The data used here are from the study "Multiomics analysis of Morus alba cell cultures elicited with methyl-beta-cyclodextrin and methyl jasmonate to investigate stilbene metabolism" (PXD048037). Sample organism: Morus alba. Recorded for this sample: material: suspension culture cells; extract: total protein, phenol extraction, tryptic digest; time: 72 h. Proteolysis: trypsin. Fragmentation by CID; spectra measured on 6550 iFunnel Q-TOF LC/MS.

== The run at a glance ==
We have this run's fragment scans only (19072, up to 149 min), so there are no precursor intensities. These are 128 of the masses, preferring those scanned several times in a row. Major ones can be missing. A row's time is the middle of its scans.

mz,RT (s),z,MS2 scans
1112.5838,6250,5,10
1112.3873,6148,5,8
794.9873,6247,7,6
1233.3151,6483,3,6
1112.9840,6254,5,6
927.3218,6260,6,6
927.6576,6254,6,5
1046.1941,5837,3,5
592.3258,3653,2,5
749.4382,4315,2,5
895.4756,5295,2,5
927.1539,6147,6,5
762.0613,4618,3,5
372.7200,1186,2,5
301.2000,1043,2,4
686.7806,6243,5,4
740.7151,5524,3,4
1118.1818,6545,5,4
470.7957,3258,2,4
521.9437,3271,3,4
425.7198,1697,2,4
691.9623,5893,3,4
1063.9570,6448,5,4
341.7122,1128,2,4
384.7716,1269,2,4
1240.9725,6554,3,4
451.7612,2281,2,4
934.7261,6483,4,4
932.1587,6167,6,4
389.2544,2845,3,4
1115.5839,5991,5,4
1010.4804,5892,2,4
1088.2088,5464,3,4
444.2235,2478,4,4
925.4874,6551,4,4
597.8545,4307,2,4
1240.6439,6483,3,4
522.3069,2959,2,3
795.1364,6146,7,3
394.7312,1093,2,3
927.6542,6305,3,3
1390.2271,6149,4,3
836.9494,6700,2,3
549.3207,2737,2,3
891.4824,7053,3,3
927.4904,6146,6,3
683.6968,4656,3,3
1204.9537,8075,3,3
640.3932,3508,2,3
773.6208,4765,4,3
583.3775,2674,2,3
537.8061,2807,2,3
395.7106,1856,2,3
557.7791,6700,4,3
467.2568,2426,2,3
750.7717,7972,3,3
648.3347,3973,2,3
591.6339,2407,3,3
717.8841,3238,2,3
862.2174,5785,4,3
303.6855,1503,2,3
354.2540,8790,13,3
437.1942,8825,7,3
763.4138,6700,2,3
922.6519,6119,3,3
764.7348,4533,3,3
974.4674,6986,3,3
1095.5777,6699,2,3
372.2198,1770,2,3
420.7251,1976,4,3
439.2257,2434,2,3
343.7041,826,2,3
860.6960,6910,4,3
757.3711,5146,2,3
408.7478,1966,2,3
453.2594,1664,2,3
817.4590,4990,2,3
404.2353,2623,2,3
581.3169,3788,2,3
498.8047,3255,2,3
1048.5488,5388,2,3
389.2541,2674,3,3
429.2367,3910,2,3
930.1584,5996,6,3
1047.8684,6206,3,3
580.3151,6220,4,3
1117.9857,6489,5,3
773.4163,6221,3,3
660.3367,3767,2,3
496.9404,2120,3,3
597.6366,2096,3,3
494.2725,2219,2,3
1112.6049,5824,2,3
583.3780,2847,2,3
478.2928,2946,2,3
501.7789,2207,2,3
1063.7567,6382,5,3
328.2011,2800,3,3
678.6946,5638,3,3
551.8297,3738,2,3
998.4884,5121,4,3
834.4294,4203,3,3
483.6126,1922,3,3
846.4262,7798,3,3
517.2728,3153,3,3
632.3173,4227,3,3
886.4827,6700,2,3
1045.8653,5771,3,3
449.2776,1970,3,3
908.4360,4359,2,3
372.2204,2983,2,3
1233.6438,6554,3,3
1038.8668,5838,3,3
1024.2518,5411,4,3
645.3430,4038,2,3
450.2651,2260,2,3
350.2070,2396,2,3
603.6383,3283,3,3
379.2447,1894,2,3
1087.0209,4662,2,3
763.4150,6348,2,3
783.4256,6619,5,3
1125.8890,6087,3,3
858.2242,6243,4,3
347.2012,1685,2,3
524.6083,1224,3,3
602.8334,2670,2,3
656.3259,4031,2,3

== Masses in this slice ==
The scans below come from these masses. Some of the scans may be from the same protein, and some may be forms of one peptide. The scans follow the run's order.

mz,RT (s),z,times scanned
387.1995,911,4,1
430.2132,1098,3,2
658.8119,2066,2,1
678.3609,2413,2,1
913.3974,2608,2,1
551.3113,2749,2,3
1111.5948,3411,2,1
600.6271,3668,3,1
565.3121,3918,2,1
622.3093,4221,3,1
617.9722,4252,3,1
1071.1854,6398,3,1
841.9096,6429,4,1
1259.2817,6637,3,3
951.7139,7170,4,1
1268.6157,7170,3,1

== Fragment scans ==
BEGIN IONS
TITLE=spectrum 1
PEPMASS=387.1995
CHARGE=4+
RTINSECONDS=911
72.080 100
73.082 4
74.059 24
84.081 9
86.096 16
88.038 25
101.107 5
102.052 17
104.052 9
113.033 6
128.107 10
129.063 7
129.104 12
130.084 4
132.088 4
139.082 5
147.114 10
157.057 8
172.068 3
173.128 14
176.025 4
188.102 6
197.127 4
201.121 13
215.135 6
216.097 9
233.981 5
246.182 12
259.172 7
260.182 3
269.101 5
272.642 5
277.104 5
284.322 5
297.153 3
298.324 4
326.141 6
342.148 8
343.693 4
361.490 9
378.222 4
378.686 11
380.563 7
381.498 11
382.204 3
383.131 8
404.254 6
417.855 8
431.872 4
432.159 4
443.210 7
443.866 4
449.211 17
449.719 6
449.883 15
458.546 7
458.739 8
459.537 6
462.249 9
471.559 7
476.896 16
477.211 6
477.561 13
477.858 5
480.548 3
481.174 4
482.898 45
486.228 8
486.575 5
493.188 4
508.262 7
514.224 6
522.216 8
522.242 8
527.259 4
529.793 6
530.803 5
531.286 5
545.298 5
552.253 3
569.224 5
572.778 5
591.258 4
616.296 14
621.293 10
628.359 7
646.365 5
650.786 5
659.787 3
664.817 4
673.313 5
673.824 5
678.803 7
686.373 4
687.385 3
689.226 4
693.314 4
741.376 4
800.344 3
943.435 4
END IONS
Candidate sequences:
#1 VTNSEHMTELKEK (fairly confident)
Source protein: Chalcone synthase 3 (CHS3, A0A0M3STX2, Morus alba)
Marked peaks: [(72.080, "immonium V"), (482.898, "y12^3"), (74.059, "y1^2"), (449.211, "y11^3"), (102.052, "immonium E"), (86.096, "immonium L/I"), (173.128, "a2"), (616.296, "y10^2"), (201.121, "b2"), (147.114, "y1"), (104.052, "immonium M"), (84.081, "immonium K-NH3"), (508.262, "y8^2"), (259.172, "y4^2"), (628.359, "y5-H2O"), (514.224, "b5-NH3"), (326.141, "b6-NH3^2"), (404.254, "y3"), (673.313, "y11^2"), (646.365, "y5"), (101.107, "immonium K"), (572.778, "y9^2"), (130.084, "y1-NH3"), (664.817, "y11-NH3^2"), (297.153, "b3-H2O")]

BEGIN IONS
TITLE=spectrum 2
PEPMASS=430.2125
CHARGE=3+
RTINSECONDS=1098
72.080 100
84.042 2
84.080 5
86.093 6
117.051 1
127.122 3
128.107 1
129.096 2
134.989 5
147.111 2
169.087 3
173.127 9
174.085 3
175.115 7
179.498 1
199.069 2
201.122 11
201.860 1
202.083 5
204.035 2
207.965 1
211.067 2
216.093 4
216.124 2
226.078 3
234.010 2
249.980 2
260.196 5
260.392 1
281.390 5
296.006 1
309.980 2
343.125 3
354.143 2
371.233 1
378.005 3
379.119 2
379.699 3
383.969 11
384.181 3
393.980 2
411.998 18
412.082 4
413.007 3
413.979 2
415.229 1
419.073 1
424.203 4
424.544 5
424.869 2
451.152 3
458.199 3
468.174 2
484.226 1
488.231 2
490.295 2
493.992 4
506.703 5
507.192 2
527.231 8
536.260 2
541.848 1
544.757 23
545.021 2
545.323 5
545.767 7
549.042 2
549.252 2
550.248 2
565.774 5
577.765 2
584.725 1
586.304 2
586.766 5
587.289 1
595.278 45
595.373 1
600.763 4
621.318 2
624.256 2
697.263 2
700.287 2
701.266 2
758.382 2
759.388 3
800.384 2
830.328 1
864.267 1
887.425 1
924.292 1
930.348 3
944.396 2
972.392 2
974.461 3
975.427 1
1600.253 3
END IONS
Candidate sequences:
#1 VTNSEHMTELK (confident)
Source protein: Chalcone synthase 3 (CHS3, A0A0M3STX2, Morus alba)
Marked peaks: [(72.080, "immonium V"), (595.278, "y10^2"), (544.757, "y9^2"), (201.122, "b2"), (173.127, "a2"), (424.544, "precursor-NH3^3"), (202.083, "NS internal"), (586.766, "y10-NH3^2"), (260.196, "y2"), (84.080, "immonium K-NH3"), (506.703, "b9-NH3^2"), (424.203, "precursor-H2O^3"), (974.461, "y8"), (174.085, "NS-CO internal"), (384.181, "b4-H2O"), (379.699, "y6^2"), (621.318, "y5"), (354.143, "SEH internal"), (490.295, "y4"), (758.382, "y6"), (147.111, "y1"), (371.233, "y3-H2O"), (887.425, "y7")]

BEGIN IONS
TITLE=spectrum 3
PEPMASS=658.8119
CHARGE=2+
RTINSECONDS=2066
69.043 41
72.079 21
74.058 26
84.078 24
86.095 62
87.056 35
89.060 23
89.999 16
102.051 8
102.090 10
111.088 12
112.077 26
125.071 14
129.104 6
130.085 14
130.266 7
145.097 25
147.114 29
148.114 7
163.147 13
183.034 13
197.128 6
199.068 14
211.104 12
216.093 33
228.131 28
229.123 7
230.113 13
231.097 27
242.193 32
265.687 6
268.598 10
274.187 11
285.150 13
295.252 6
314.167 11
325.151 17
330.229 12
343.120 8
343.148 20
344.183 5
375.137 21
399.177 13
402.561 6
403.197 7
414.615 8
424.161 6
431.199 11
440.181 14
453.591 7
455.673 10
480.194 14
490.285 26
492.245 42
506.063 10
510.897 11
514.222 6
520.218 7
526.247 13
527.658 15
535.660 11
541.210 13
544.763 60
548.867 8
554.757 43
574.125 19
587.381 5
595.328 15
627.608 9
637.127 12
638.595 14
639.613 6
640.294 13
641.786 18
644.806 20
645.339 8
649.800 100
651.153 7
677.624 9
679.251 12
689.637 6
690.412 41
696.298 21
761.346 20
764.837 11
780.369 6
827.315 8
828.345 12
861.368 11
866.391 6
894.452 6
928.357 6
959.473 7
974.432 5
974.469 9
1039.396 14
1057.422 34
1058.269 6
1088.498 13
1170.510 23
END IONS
Against scan 2, the neutral mass is about 27.99 Da heavier. The peaks in common include that scan's y1, y4, y8 and y9^2. Moved by the same mass: scan 2's b2 to 229.123.
Candidate sequences:
#1 [Formyl]-VTNSEHMTELK (tentative)
#2 VT[Formyl]NSEHMTELK (doubtful)
The peaks do not settle the modification site.
Source protein: Chalcone synthase 3 (CHS3, A0A0M3STX2, Morus alba)
Marked peaks, taking the likeliest candidate: [(649.800, "precursor-H2O^2"), (86.095, "immonium L/I"), (544.763, "y9^2"), (87.056, "immonium N"), (1057.422, "b9"), (147.114, "y1"), (490.285, "y4"), (1170.510, "b10"), (72.079, "immonium V"), (696.298, "b6"), (325.151, "b3-H2O"), (130.085, "y1-NH3"), (1039.396, "b9-H2O"), (1088.498, "y9"), (211.104, "b2-H2O"), (974.469, "y8"), (520.218, "b9-H2O^2"), (229.123, "b2"), (129.104, "y1-H2O"), (344.183, "TEL internal")]

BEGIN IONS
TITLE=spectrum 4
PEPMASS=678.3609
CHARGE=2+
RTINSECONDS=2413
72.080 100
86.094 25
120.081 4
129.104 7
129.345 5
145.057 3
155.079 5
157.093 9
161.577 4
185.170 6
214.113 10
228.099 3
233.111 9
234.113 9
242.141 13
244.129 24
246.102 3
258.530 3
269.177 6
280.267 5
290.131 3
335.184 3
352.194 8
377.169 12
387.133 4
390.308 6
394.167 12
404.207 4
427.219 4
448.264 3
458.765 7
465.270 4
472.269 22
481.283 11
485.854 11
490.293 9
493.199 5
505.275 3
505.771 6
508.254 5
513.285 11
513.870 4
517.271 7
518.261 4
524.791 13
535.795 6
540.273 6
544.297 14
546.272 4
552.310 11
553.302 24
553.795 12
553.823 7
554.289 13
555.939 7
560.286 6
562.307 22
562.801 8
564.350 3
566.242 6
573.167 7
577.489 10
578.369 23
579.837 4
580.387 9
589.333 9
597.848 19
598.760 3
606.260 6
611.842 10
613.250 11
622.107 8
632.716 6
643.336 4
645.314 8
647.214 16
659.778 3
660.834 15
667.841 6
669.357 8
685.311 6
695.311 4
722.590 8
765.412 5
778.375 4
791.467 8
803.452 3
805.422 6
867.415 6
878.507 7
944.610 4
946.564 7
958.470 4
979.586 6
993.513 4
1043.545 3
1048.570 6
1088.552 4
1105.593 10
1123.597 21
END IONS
Candidate sequences:
#1 ITHLIVNSTSGVD (tentative)
#2 ITHIIVNSTSGVD (tentative)
These differ only by I and L, which have the same mass.
Source protein: Chalcone synthase 3 (CHS3, A0A0M3STX2, Morus alba)
Marked peaks, taking the likeliest candidate: [(72.080, "immonium V"), (86.094, "immonium L/I"), (553.302, "b11-H2O^2"), (244.129, "SGV internal"), (578.369, "b5"), (562.307, "b11^2"), (1123.597, "b11"), (524.791, "b10-H2O^2"), (377.169, "y4"), (553.795, "b11-NH3^2"), (481.283, "b9-H2O^2"), (1105.593, "b11-H2O"), (611.842, "b12^2"), (233.111, "y2"), (669.357, "precursor-H2O^2"), (791.467, "b7"), (352.194, "b3"), (878.507, "b8"), (1048.570, "b10-H2O"), (290.131, "y3")]

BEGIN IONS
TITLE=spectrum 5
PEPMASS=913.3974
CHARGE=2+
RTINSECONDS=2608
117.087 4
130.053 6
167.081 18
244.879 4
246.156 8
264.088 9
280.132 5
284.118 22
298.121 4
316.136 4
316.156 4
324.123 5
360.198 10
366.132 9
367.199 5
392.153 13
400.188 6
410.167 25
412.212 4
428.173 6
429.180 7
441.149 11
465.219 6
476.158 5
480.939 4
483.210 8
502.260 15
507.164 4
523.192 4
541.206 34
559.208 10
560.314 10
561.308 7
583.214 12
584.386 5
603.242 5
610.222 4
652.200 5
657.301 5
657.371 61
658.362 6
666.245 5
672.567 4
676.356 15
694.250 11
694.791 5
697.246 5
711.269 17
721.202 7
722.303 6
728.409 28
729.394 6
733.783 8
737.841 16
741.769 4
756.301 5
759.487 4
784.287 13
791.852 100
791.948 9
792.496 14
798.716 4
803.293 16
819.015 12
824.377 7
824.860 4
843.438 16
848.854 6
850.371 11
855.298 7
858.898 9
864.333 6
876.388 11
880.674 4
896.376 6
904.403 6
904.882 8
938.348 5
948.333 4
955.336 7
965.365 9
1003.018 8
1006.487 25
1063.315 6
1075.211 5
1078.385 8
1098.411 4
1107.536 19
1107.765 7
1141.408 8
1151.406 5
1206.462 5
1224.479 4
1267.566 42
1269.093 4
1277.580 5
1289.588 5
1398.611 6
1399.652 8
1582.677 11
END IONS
Candidate sequences:
#1 ENPSMC[Carbamidomethyl]TYDAPSLNAR (confident)
Source protein: a variant or close relative of Chalcone synthase 3 (CHS3, A0A0M3STX2, Morus alba)
Marked peaks: [(791.852, "y14^2"), (657.371, "y6"), (1267.566, "y11"), (541.206, "b5-H2O"), (728.409, "y7"), (410.167, "b4-H2O"), (1006.487, "y9"), (1107.536, "y10"), (843.438, "y8"), (1582.677, "y14"), (560.314, "y5"), (559.208, "b5"), (360.198, "y3"), (965.365, "b8-H2O"), (246.156, "y2"), (904.882, "precursor-NH3^2"), (904.403, "precursor-H2O^2"), (428.173, "b4"), (1398.611, "y12"), (324.123, "b3-NH3"), (1151.406, "b10-H2O")]

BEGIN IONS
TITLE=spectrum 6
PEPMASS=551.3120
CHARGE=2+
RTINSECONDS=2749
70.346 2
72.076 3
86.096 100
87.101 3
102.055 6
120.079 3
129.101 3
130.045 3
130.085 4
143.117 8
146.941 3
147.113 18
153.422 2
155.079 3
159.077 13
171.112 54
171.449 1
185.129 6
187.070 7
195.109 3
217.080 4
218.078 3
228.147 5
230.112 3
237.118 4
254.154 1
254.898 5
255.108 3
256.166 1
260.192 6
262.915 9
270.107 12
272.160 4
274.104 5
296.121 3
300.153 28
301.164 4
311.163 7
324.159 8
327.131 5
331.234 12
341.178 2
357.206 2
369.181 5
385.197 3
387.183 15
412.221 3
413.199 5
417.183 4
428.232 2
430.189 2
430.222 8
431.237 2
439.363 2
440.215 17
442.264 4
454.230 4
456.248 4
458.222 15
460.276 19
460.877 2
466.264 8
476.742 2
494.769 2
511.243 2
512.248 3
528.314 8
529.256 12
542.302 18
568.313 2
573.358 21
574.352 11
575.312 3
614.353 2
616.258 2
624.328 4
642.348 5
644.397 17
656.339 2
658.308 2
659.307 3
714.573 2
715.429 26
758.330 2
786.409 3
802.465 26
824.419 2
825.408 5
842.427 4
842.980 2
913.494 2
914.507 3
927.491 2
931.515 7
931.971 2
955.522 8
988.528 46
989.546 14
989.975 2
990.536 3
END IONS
Candidate sequences:
#1 LGESAAIEALK (tentative)
#2 LGESAAIEAIK (tentative)
These differ only by I and L, which have the same mass.
Source protein: Chalcone synthase 3 (CHS3, A0A0M3STX2, Morus alba)
Marked peaks, taking the likeliest candidate: [(86.096, "immonium L/I"), (171.112, "b2"), (988.528, "y10"), (300.153, "b3"), (715.429, "y7"), (802.465, "y8"), (573.358, "y5"), (460.276, "y4"), (542.302, "precursor-H2O^2"), (147.113, "y1"), (644.397, "y6"), (440.215, "b5-H2O"), (387.183, "b4"), (458.222, "b5"), (159.077, "SA internal"), (331.234, "y3"), (529.256, "b6"), (466.264, "y9^2"), (955.522, "b10"), (143.117, "a2"), (187.070, "GE internal"), (931.515, "y9"), (102.055, "immonium E"), (185.129, "AI internal"), (260.192, "y2"), (274.104, "GES internal"), (369.181, "b4-H2O"), (642.348, "b7"), (217.080, "ES internal"), (442.264, "y4-H2O"), (130.085, "y1-NH3"), (624.328, "b7-H2O"), (842.427, "b9"), (272.160, "a3"), (87.101, "immonium L/I isotope"), (129.101, "y1-H2O"), (230.112, "SAA internal"), (824.419, "b9-H2O"), (614.353, "a7"), (913.494, "y9-H2O"), (494.769, "y10^2"), (511.243, "b6-H2O"), (256.166, "AAI internal")]

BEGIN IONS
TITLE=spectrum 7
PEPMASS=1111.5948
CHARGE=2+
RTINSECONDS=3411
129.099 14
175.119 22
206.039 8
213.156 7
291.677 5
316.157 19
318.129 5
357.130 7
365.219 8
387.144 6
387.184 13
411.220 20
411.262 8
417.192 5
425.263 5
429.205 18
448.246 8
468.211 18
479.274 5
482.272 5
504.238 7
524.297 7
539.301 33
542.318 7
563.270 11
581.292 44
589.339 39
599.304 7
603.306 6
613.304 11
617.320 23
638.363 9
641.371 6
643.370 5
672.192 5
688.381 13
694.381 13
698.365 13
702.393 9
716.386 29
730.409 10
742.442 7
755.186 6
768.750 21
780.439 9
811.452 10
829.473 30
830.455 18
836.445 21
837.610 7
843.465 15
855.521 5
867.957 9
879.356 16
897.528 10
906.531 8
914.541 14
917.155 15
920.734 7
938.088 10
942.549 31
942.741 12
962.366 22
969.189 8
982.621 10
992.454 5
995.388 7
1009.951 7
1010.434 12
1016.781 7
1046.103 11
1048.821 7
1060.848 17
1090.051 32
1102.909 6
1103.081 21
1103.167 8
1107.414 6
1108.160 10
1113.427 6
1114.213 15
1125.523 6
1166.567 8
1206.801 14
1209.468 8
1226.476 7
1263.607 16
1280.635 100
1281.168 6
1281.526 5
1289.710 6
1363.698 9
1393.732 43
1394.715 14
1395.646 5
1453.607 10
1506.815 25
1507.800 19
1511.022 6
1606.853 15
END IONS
Candidate sequences:
#1 LVSTSEVILPNSENTVGGHLR (confident)
Source protein: a variant or close relative of Chalcone synthase 3 (CHS3, A0A0M3STX2, Morus alba)
Marked peaks: [(1280.635, "y12"), (1393.732, "y13"), (539.301, "y5"), (942.549, "b9"), (829.473, "b8"), (716.386, "b7"), (1506.815, "y14"), (617.320, "b6"), (175.119, "y1"), (836.445, "y8-NH3"), (1103.081, "precursor-NH3^2"), (1263.607, "y12-NH3"), (698.365, "b7-H2O"), (811.452, "b8-H2O"), (638.363, "y6"), (867.957, "y16^2"), (1166.567, "y11-NH3"), (213.156, "b2"), (599.304, "b6-H2O"), (425.263, "y3"), (318.129, "TSE internal")]

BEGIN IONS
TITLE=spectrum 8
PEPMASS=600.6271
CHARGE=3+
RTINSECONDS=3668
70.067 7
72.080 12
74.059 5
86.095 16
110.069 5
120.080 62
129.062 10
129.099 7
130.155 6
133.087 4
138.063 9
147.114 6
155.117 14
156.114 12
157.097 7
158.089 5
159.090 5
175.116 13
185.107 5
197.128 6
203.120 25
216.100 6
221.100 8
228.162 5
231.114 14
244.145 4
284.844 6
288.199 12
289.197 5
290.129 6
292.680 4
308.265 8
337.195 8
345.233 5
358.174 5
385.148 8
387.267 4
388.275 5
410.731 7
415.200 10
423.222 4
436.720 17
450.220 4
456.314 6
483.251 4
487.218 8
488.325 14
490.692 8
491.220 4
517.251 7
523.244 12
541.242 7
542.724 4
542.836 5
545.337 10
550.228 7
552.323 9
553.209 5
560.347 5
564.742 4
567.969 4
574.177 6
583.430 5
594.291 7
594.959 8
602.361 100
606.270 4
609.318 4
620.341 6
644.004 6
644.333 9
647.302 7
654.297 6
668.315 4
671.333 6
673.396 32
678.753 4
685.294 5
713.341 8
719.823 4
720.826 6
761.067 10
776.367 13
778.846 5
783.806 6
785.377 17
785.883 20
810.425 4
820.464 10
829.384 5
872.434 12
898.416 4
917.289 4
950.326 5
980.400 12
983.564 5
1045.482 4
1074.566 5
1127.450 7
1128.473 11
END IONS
Candidate sequences:
#1 VMLYHQGC[Trioxidation]FAGGTVLR (fairly confident)
Source protein: Chalcone synthase 3 (CHS3, A0A0M3STX2, Morus alba)
Marked peaks: [(602.361, "y6"), (120.080, "immonium F"), (673.396, "y7"), (203.120, "a2"), (785.883, "y14^2 isotope"), (785.377, "y14^2"), (86.095, "immonium L/I"), (231.114, "b2"), (488.325, "y4"), (175.116, "y1"), (776.367, "y14-H2O^2"), (980.400, "b8"), (72.080, "immonium V"), (288.199, "y2"), (415.200, "b7^2"), (545.337, "y5"), (820.464, "y8"), (644.333, "b5"), (337.195, "y7^2"), (490.692, "b8^2"), (594.959, "precursor-NH3^3"), (647.302, "y12^2"), (410.731, "y8^2"), (1127.450, "b9"), (829.384, "b7"), (110.069, "immonium H"), (158.089, "y1-NH3"), (74.059, "immonium T"), (387.267, "y3"), (292.680, "y6-H2O^2"), (719.823, "y13-H2O^2")]

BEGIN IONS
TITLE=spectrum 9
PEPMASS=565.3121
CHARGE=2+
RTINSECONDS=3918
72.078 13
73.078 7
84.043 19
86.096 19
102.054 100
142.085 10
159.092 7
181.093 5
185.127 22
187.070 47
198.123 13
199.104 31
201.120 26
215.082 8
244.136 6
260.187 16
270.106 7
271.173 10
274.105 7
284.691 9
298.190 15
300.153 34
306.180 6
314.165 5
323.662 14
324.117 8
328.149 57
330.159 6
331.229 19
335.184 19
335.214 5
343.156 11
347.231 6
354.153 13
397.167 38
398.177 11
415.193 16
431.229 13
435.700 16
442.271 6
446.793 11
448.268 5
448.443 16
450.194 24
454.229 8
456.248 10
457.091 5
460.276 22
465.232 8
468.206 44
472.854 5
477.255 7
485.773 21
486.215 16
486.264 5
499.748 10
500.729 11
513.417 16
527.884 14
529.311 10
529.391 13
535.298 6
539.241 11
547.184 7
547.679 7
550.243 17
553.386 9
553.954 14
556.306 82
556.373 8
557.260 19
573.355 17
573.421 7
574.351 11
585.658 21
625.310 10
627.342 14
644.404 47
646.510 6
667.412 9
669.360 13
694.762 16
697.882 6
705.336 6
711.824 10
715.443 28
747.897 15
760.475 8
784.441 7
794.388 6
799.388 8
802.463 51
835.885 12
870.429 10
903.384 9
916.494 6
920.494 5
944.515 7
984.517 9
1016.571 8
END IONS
Candidate sequences:
#1 [Formyl]-LGESAAIEALK (tentative)
#2 [Formyl]-LGESAAIEAIK (tentative)
These differ only by I and L, which have the same mass.
Source protein: Chalcone synthase 3 (CHS3, A0A0M3STX2, Morus alba)
Marked peaks, taking the likeliest candidate: [(102.054, "immonium E"), (556.306, "precursor-H2O^2"), (328.149, "b3"), (802.463, "y8"), (644.404, "y6"), (468.206, "b5-H2O"), (397.167, "b4-H2O"), (300.153, "a3"), (199.104, "b2"), (715.443, "y7"), (460.276, "y4"), (485.773, "y10-H2O^2"), (557.260, "b6"), (86.096, "immonium L/I"), (331.229, "y3"), (84.043, "immonium E-H2O"), (573.355, "y5"), (486.215, "b5"), (539.241, "b6-H2O"), (142.085, "b1"), (870.429, "b9"), (799.388, "b8"), (784.441, "y8-H2O"), (442.271, "y4-H2O"), (486.264, "y10-NH3^2")]

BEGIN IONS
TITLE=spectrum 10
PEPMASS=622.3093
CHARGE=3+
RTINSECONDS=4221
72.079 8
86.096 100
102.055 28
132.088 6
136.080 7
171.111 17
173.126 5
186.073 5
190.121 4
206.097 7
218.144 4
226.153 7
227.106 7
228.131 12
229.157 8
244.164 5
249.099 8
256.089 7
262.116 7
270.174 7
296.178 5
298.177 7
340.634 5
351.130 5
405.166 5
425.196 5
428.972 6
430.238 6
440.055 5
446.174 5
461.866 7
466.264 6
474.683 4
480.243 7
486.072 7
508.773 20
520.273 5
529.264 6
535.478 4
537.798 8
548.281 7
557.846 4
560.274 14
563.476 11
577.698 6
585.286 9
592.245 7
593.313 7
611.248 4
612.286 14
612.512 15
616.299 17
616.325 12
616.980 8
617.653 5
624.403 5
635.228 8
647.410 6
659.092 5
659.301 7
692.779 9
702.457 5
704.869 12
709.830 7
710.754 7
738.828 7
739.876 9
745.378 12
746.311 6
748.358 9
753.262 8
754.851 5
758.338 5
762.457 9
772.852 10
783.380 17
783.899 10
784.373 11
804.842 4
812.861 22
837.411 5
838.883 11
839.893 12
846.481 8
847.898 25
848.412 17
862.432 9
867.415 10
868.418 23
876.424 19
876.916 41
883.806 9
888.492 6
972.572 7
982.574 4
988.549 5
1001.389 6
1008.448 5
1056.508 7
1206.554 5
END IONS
Candidate sequences:
#1 LGESAAIEALKEWGQPK with a calcium ion in place of two protons (+37.947 Da) (unlocalised) (doubtful)
#2 LGESAAIEAIKEWGQPK, carrying a calcium ion in place of two protons (+37.947 Da) at an undetermined site (doubtful)
These differ only by I and L, which have the same mass.
Source protein: Chalcone synthase 3 (CHS3, A0A0M3STX2, Morus alba), if the peptide is right
Marked peaks, taking the likeliest candidate: [(86.096, "immonium L/I"), (102.055, "immonium E"), (847.898, "y15^2"), (876.424, "y16^2"), (171.111, "b2"), (616.299, "precursor-H2O^3"), (783.380, "y14^2"), (612.286, "y10^2"), (838.883, "y15-H2O^2"), (867.415, "y16-H2O^2"), (226.153, "y2-H2O"), (738.828, "b14-NH3^2"), (709.830, "b13-H2O^2"), (529.264, "b6"), (1206.554, "y10-NH3"), (520.273, "y9-NH3^2"), (244.164, "y2")]

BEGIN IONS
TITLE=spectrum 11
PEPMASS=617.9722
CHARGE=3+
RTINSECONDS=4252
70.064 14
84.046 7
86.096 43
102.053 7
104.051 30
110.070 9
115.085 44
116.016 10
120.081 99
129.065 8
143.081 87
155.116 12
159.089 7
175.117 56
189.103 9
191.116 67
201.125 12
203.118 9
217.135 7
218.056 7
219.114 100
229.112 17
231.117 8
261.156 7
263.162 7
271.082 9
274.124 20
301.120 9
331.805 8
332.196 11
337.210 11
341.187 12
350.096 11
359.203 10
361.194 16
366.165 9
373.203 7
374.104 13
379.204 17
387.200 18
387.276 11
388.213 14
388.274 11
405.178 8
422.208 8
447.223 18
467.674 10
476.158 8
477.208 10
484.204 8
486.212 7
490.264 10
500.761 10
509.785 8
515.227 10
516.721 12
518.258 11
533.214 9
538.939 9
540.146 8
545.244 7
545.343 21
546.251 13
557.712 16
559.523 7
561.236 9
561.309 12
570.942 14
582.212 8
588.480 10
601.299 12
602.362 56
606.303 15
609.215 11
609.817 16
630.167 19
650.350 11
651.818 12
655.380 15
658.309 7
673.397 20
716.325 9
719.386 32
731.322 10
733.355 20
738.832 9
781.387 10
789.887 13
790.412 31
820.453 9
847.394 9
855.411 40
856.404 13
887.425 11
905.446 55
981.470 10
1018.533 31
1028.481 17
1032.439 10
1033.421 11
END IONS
Against scan 8, the neutral mass is about 52.04 Da heavier. The peaks in common include scan 8's y1, y3, y5, y6, y7 and y8. Shifted by that mass, divided by the ion's charge: scan 8's b8 to 1032.439, b8^2 to 516.721.
Candidate sequences:
#1 [Carbamyl]-VMLYHQGC[Carbamidomethyl]FAGGTVLR (fairly confident)
Source protein: Chalcone synthase 3 (CHS3, A0A0M3STX2, Morus alba)
Marked peaks: [(120.081, "immonium F"), (143.081, "b1"), (175.117, "y1"), (602.362, "y6"), (115.085, "a1"), (86.096, "immonium L/I"), (855.411, "y15^2"), (104.051, "immonium M"), (545.343, "y5"), (733.355, "y13^2"), (673.397, "y7"), (274.124, "b2"), (387.200, "b3"), (655.380, "y7-H2O"), (789.887, "y14^2"), (516.721, "b8^2"), (651.818, "y12^2"), (387.276, "y3"), (781.387, "y14-NH3^2"), (1032.439, "b8"), (820.453, "y8"), (110.070, "immonium H")]

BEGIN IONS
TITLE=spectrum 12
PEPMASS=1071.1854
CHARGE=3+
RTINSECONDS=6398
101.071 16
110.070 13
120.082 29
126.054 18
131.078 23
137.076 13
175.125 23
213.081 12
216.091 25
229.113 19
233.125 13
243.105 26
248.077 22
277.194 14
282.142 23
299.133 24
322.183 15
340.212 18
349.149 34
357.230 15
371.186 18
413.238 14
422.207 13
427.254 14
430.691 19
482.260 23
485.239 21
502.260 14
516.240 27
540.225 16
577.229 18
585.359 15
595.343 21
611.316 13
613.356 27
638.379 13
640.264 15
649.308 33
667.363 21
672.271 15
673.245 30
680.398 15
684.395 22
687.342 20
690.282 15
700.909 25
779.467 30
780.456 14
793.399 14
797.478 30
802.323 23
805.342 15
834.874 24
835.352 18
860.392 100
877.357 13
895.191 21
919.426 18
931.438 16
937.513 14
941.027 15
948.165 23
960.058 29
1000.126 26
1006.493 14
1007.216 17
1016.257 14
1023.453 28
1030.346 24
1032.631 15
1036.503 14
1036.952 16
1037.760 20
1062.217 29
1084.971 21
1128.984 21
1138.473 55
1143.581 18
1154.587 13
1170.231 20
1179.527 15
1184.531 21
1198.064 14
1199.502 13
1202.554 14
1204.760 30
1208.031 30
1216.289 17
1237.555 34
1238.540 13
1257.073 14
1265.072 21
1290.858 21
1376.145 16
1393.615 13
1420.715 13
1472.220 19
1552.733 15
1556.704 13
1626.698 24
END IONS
Candidate sequences:
#1 EVASILAIGTANPSNFFNQVDYPDYYFR (fairly confident)
Source protein: a variant or close relative of Chalcone synthase 3 (CHS3, A0A0M3STX2, Morus alba)
Marked peaks: [(860.392, "y6"), (1138.473, "y8"), (1237.555, "y9"), (349.149, "SNF internal"), (1208.031, "y20^2"), (779.467, "b8-H2O"), (797.478, "b8"), (120.082, "immonium F"), (1023.453, "y7"), (613.356, "b6"), (299.133, "NPS internal"), (1626.698, "y12"), (282.142, "b3-H2O"), (482.260, "b5-H2O"), (684.395, "b7"), (595.343, "b6-H2O"), (1084.971, "y17-NH3^2"), (1128.984, "y18^2"), (101.071, "immonium Q"), (805.342, "y12-NH3^2"), (585.359, "a6"), (322.183, "y2"), (1179.527, "y19^2"), (1199.502, "y20-NH3^2"), (1420.715, "b15-H2O")]

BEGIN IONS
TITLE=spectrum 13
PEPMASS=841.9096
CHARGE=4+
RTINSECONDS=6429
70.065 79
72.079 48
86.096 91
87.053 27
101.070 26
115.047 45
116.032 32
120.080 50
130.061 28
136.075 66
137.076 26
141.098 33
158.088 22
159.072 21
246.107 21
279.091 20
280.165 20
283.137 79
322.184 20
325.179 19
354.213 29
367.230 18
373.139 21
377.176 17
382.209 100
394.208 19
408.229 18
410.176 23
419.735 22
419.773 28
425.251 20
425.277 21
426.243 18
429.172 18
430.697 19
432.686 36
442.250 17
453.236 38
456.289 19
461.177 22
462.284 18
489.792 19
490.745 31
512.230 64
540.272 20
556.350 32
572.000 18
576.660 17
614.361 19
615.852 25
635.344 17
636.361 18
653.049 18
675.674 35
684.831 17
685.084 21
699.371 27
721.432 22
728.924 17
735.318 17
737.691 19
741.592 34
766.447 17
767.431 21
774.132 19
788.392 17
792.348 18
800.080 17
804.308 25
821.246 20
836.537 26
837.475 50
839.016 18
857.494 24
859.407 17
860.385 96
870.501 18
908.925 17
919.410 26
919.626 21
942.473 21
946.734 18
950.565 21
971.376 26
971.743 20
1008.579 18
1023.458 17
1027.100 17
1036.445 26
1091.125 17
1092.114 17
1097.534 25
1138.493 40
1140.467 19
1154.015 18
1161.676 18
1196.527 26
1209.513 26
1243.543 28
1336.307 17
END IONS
Candidate sequences:
#1 GGPAVASILAIGTANPDNFFNQADYPDYYFR (fairly confident)
Source protein: a variant or close relative of Chalcone synthase 3 (CHS3, A0A0M3STX2, Morus alba)
Marked peaks: [(382.209, "b5"), (860.385, "y6"), (86.096, "immonium L/I"), (70.065, "immonium P"), (283.137, "b4"), (136.075, "immonium Y"), (512.230, "y7^2"), (837.475, "b10"), (120.080, "immonium F"), (72.079, "immonium V"), (1138.493, "y8"), (453.236, "b6"), (354.213, "a5"), (87.053, "a2"), (1036.445, "y16^2"), (101.070, "immonium Q"), (1209.513, "y9"), (950.565, "b11"), (425.251, "a6"), (540.272, "b7"), (322.184, "y2"), (430.697, "y6^2"), (1161.676, "b14-H2O"), (429.172, "NQAD internal"), (1023.458, "y7"), (766.447, "b9"), (635.344, "b8-H2O")]

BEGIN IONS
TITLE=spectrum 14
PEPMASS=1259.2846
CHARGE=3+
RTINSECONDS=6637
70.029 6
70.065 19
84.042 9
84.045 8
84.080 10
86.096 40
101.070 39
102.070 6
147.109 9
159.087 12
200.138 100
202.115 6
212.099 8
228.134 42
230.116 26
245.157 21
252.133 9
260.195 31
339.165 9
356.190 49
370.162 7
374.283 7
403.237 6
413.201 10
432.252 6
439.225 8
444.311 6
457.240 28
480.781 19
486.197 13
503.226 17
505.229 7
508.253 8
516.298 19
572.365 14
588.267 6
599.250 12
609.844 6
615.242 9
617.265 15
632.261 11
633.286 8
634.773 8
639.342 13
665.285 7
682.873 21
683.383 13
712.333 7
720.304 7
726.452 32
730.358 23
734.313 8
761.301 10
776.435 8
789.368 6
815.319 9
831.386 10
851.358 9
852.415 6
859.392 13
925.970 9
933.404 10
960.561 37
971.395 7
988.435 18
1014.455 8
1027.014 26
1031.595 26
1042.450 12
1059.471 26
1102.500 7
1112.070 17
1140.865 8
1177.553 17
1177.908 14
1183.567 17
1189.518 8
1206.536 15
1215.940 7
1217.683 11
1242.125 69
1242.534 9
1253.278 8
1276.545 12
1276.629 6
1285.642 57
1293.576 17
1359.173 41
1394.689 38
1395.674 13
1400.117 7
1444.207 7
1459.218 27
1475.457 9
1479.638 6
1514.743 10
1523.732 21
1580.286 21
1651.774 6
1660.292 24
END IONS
Candidate sequences:
#1 NIQTC[Carbamidomethyl]LEEAFSPYGISDWNSVFWAPHPGGAAIIK (confident)
Source protein: a variant or close relative of Chalcone synthase 3 (CHS3, A0A0M3STX2, Morus alba)
Marked peaks: [(200.138, "a2"), (1242.125, "y23^2"), (1285.642, "y24^2"), (356.190, "b3"), (228.134, "b2"), (1359.173, "y25^2"), (86.096, "immonium L/I"), (101.070, "immonium Q"), (1394.689, "y26^2"), (960.561, "y10"), (726.452, "y8"), (260.195, "y2"), (457.240, "b4"), (1459.218, "y27^2"), (1031.595, "y11"), (1027.014, "y19^2"), (1059.471, "b9"), (1660.292, "y30^2"), (730.358, "b6"), (682.873, "y13^2"), (1523.732, "y28^2"), (1580.286, "y29^2"), (480.781, "y10^2"), (70.065, "immonium P"), (516.298, "y11^2"), (988.435, "b8"), (1183.567, "y32^3"), (503.226, "IQTC[Carbamidomethyl] internal"), (1293.576, "b11"), (1112.070, "y21^2"), (617.265, "b5"), (1206.536, "b10"), (572.365, "y6"), (859.392, "b7"), (1276.545, "b11-NH3"), (1042.450, "b9-NH3"), (599.250, "b5-H2O"), (1217.683, "y12"), (84.080, "immonium K-NH3"), (1514.743, "y28-H2O^2"), (147.109, "y1"), (925.970, "y17^2"), (339.165, "b3-NH3"), (1253.278, "precursor-H2O^3"), (439.225, "b4-H2O"), (1189.518, "b10-NH3"), (84.045, "immonium E-H2O"), (633.286, "PYGISD internal"), (712.333, "b6-H2O"), (971.395, "b8-NH3"), (432.252, "y9^2"), (444.311, "y4"), (1276.629, "y24-H2O^2"), (1651.774, "y30-NH3^2")]

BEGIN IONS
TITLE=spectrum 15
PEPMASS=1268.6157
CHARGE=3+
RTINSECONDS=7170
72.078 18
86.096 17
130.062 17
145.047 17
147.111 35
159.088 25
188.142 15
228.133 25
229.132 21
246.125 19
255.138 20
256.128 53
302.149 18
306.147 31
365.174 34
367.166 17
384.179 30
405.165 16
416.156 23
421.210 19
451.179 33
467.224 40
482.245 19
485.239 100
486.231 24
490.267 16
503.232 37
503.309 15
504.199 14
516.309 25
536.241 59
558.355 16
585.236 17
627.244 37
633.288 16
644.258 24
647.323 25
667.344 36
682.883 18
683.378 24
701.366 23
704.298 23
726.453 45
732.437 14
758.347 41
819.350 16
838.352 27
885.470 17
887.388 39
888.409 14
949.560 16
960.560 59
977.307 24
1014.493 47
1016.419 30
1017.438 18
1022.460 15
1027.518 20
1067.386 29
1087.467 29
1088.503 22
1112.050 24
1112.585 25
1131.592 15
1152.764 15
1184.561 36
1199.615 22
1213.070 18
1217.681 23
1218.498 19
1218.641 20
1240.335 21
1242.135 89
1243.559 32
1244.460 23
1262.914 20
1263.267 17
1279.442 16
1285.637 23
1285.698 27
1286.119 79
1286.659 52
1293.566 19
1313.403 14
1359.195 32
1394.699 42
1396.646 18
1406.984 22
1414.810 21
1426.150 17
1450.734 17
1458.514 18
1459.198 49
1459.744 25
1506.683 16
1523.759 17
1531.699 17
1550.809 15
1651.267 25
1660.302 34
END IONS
Candidate sequences:
#1 [Formyl]-NIQTC[Carbamidomethyl]LEEAFSPYGISDWNSVFWAPHPGGAAIIK (doubtful)
Source protein: a variant or close relative of Chalcone synthase 3 (CHS3, A0A0M3STX2, Morus alba), if the peptide is right
Marked peaks: [(485.239, "b4"), (1242.135, "y23^2"), (960.560, "y10"), (256.128, "b2"), (1459.198, "y27^2"), (726.453, "y8"), (1394.699, "y26^2"), (758.347, "b6"), (467.224, "b4-H2O"), (887.388, "b7"), (503.232, "IQTC[Carbamidomethyl] internal"), (627.244, "b5-H2O"), (147.111, "y1"), (1660.302, "y30^2"), (1359.195, "y25^2"), (306.147, "AFS internal"), (1016.419, "b8"), (1087.467, "b9"), (228.133, "a2"), (1651.267, "y30-H2O^2"), (516.309, "y11^2"), (1112.050, "y21^2"), (1285.637, "y24^2"), (1217.681, "y12"), (416.156, "DWN internal"), (1262.914, "precursor-NH3^3"), (421.210, "YGIS internal"), (72.078, "immonium V"), (682.883, "y13^2"), (86.096, "immonium L/I"), (1523.759, "y28^2"), (367.166, "b3-NH3"), (1450.734, "y27-NH3^2"), (633.288, "PYGISD internal")]

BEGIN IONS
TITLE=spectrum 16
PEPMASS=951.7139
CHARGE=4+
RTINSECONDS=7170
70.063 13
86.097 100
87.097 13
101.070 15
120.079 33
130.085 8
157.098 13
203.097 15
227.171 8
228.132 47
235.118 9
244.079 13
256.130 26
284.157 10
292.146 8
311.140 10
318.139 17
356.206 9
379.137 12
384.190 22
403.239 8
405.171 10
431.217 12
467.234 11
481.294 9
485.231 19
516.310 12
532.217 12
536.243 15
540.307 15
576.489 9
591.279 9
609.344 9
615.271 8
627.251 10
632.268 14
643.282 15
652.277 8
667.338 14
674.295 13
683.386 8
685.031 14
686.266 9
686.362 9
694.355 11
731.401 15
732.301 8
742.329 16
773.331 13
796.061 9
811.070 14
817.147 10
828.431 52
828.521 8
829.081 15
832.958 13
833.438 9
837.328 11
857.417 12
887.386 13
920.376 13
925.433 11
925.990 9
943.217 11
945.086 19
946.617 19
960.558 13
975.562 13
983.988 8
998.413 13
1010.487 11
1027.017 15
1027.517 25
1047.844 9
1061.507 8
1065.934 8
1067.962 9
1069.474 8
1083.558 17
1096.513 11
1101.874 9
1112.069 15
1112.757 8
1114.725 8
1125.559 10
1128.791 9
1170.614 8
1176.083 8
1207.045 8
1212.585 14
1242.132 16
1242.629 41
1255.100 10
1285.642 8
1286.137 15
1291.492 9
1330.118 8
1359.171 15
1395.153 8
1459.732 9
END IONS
Candidate sequences:
#1 [Formyl]-NIQTC[Carbamidomethyl]LEEAFSPYGISDWNSVFWAPHPGGAAIIK (tentative)
Source protein: a variant or close relative of Chalcone synthase 3 (CHS3, A0A0M3STX2, Morus alba), if the peptide is right
Marked peaks: [(86.097, "immonium L/I"), (828.431, "y23^3"), (228.132, "a2"), (1242.629, "y23^2 isotope"), (120.079, "immonium F"), (256.130, "b2"), (1027.517, "y19^2 isotope"), (384.190, "b3"), (485.231, "b4"), (1083.558, "y20^2"), (1242.132, "y23^2"), (1027.017, "y19^2"), (1286.137, "y24^2 isotope"), (1112.069, "y21^2"), (1359.171, "y25^2"), (101.070, "immonium Q"), (70.063, "immonium P"), (832.958, "y16^2"), (998.413, "b8-H2O"), (960.558, "y10"), (887.386, "b7"), (516.310, "y11^2"), (857.417, "y24^3"), (627.251, "b5-H2O"), (796.061, "y22^3"), (609.344, "y12^2"), (925.990, "y17^2"), (1069.474, "b9-H2O"), (130.085, "y1-NH3"), (1285.642, "y24^2")]

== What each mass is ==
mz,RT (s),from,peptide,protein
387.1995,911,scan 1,VTNSEHMTELKEK,CHS3
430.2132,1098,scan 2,VTNSEHMTELK,CHS3
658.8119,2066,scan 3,[Formyl]-VTNSEHMTELK (site uncertain),CHS3
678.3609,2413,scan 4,ITHLIVNSTSGVD (I or L uncertain),CHS3
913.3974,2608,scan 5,ENPSMC[Carbamidomethyl]TYDAPSLNAR,a variant or close relative of CHS3
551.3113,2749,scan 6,LGESAAIEALK (I or L uncertain),CHS3
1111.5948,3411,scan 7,LVSTSEVILPNSENTVGGHLR,a variant or close relative of CHS3
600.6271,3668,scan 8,VMLYHQGC[Trioxidation]FAGGTVLR,CHS3
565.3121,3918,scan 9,[Formyl]-LGESAAIEALK (I or L uncertain),CHS3
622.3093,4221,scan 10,LGESAAIEALKEWGQPK with a calcium ion in place of two protons (+37.947 Da); the site is not settled (only a guess),"CHS3, if the peptide is right"
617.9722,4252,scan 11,[Carbamyl]-VMLYHQGC[Carbamidomethyl]FAGGTVLR,CHS3
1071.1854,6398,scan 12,EVASILAIGTANPSNFFNQVDYPDYYFR,a variant or close relative of CHS3
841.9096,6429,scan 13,GGPAVASILAIGTANPDNFFNQADYPDYYFR,a variant or close relative of CHS3
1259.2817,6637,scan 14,NIQTC[Carbamidomethyl]LEEAFSPYGISDWNSVFWAPHPGGAAIIK,a variant or close relative of CHS3
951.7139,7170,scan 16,[Formyl]-NIQTC[Carbamidomethyl]LEEAFSPYGISDWNSVFWAPHPGGAAIIK (only a guess),"a variant or close relative of CHS3, if the peptide is right"
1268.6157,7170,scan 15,[Formyl]-NIQTC[Carbamidomethyl]LEEAFSPYGISDWNSVFWAPHPGGAAIIK (only a guess),"a variant or close relative of CHS3, if the peptide is right"

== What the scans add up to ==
- Scans 1, 2, 3, 4, 5, 6, 7, 8, 9, 11, 12, 13 and 14: 10 peptides of Chalcone synthase 3 (CHS3, A0A0M3STX2, Morus alba) or of its close relatives. Scans 10, 15 and 16 may belong here too.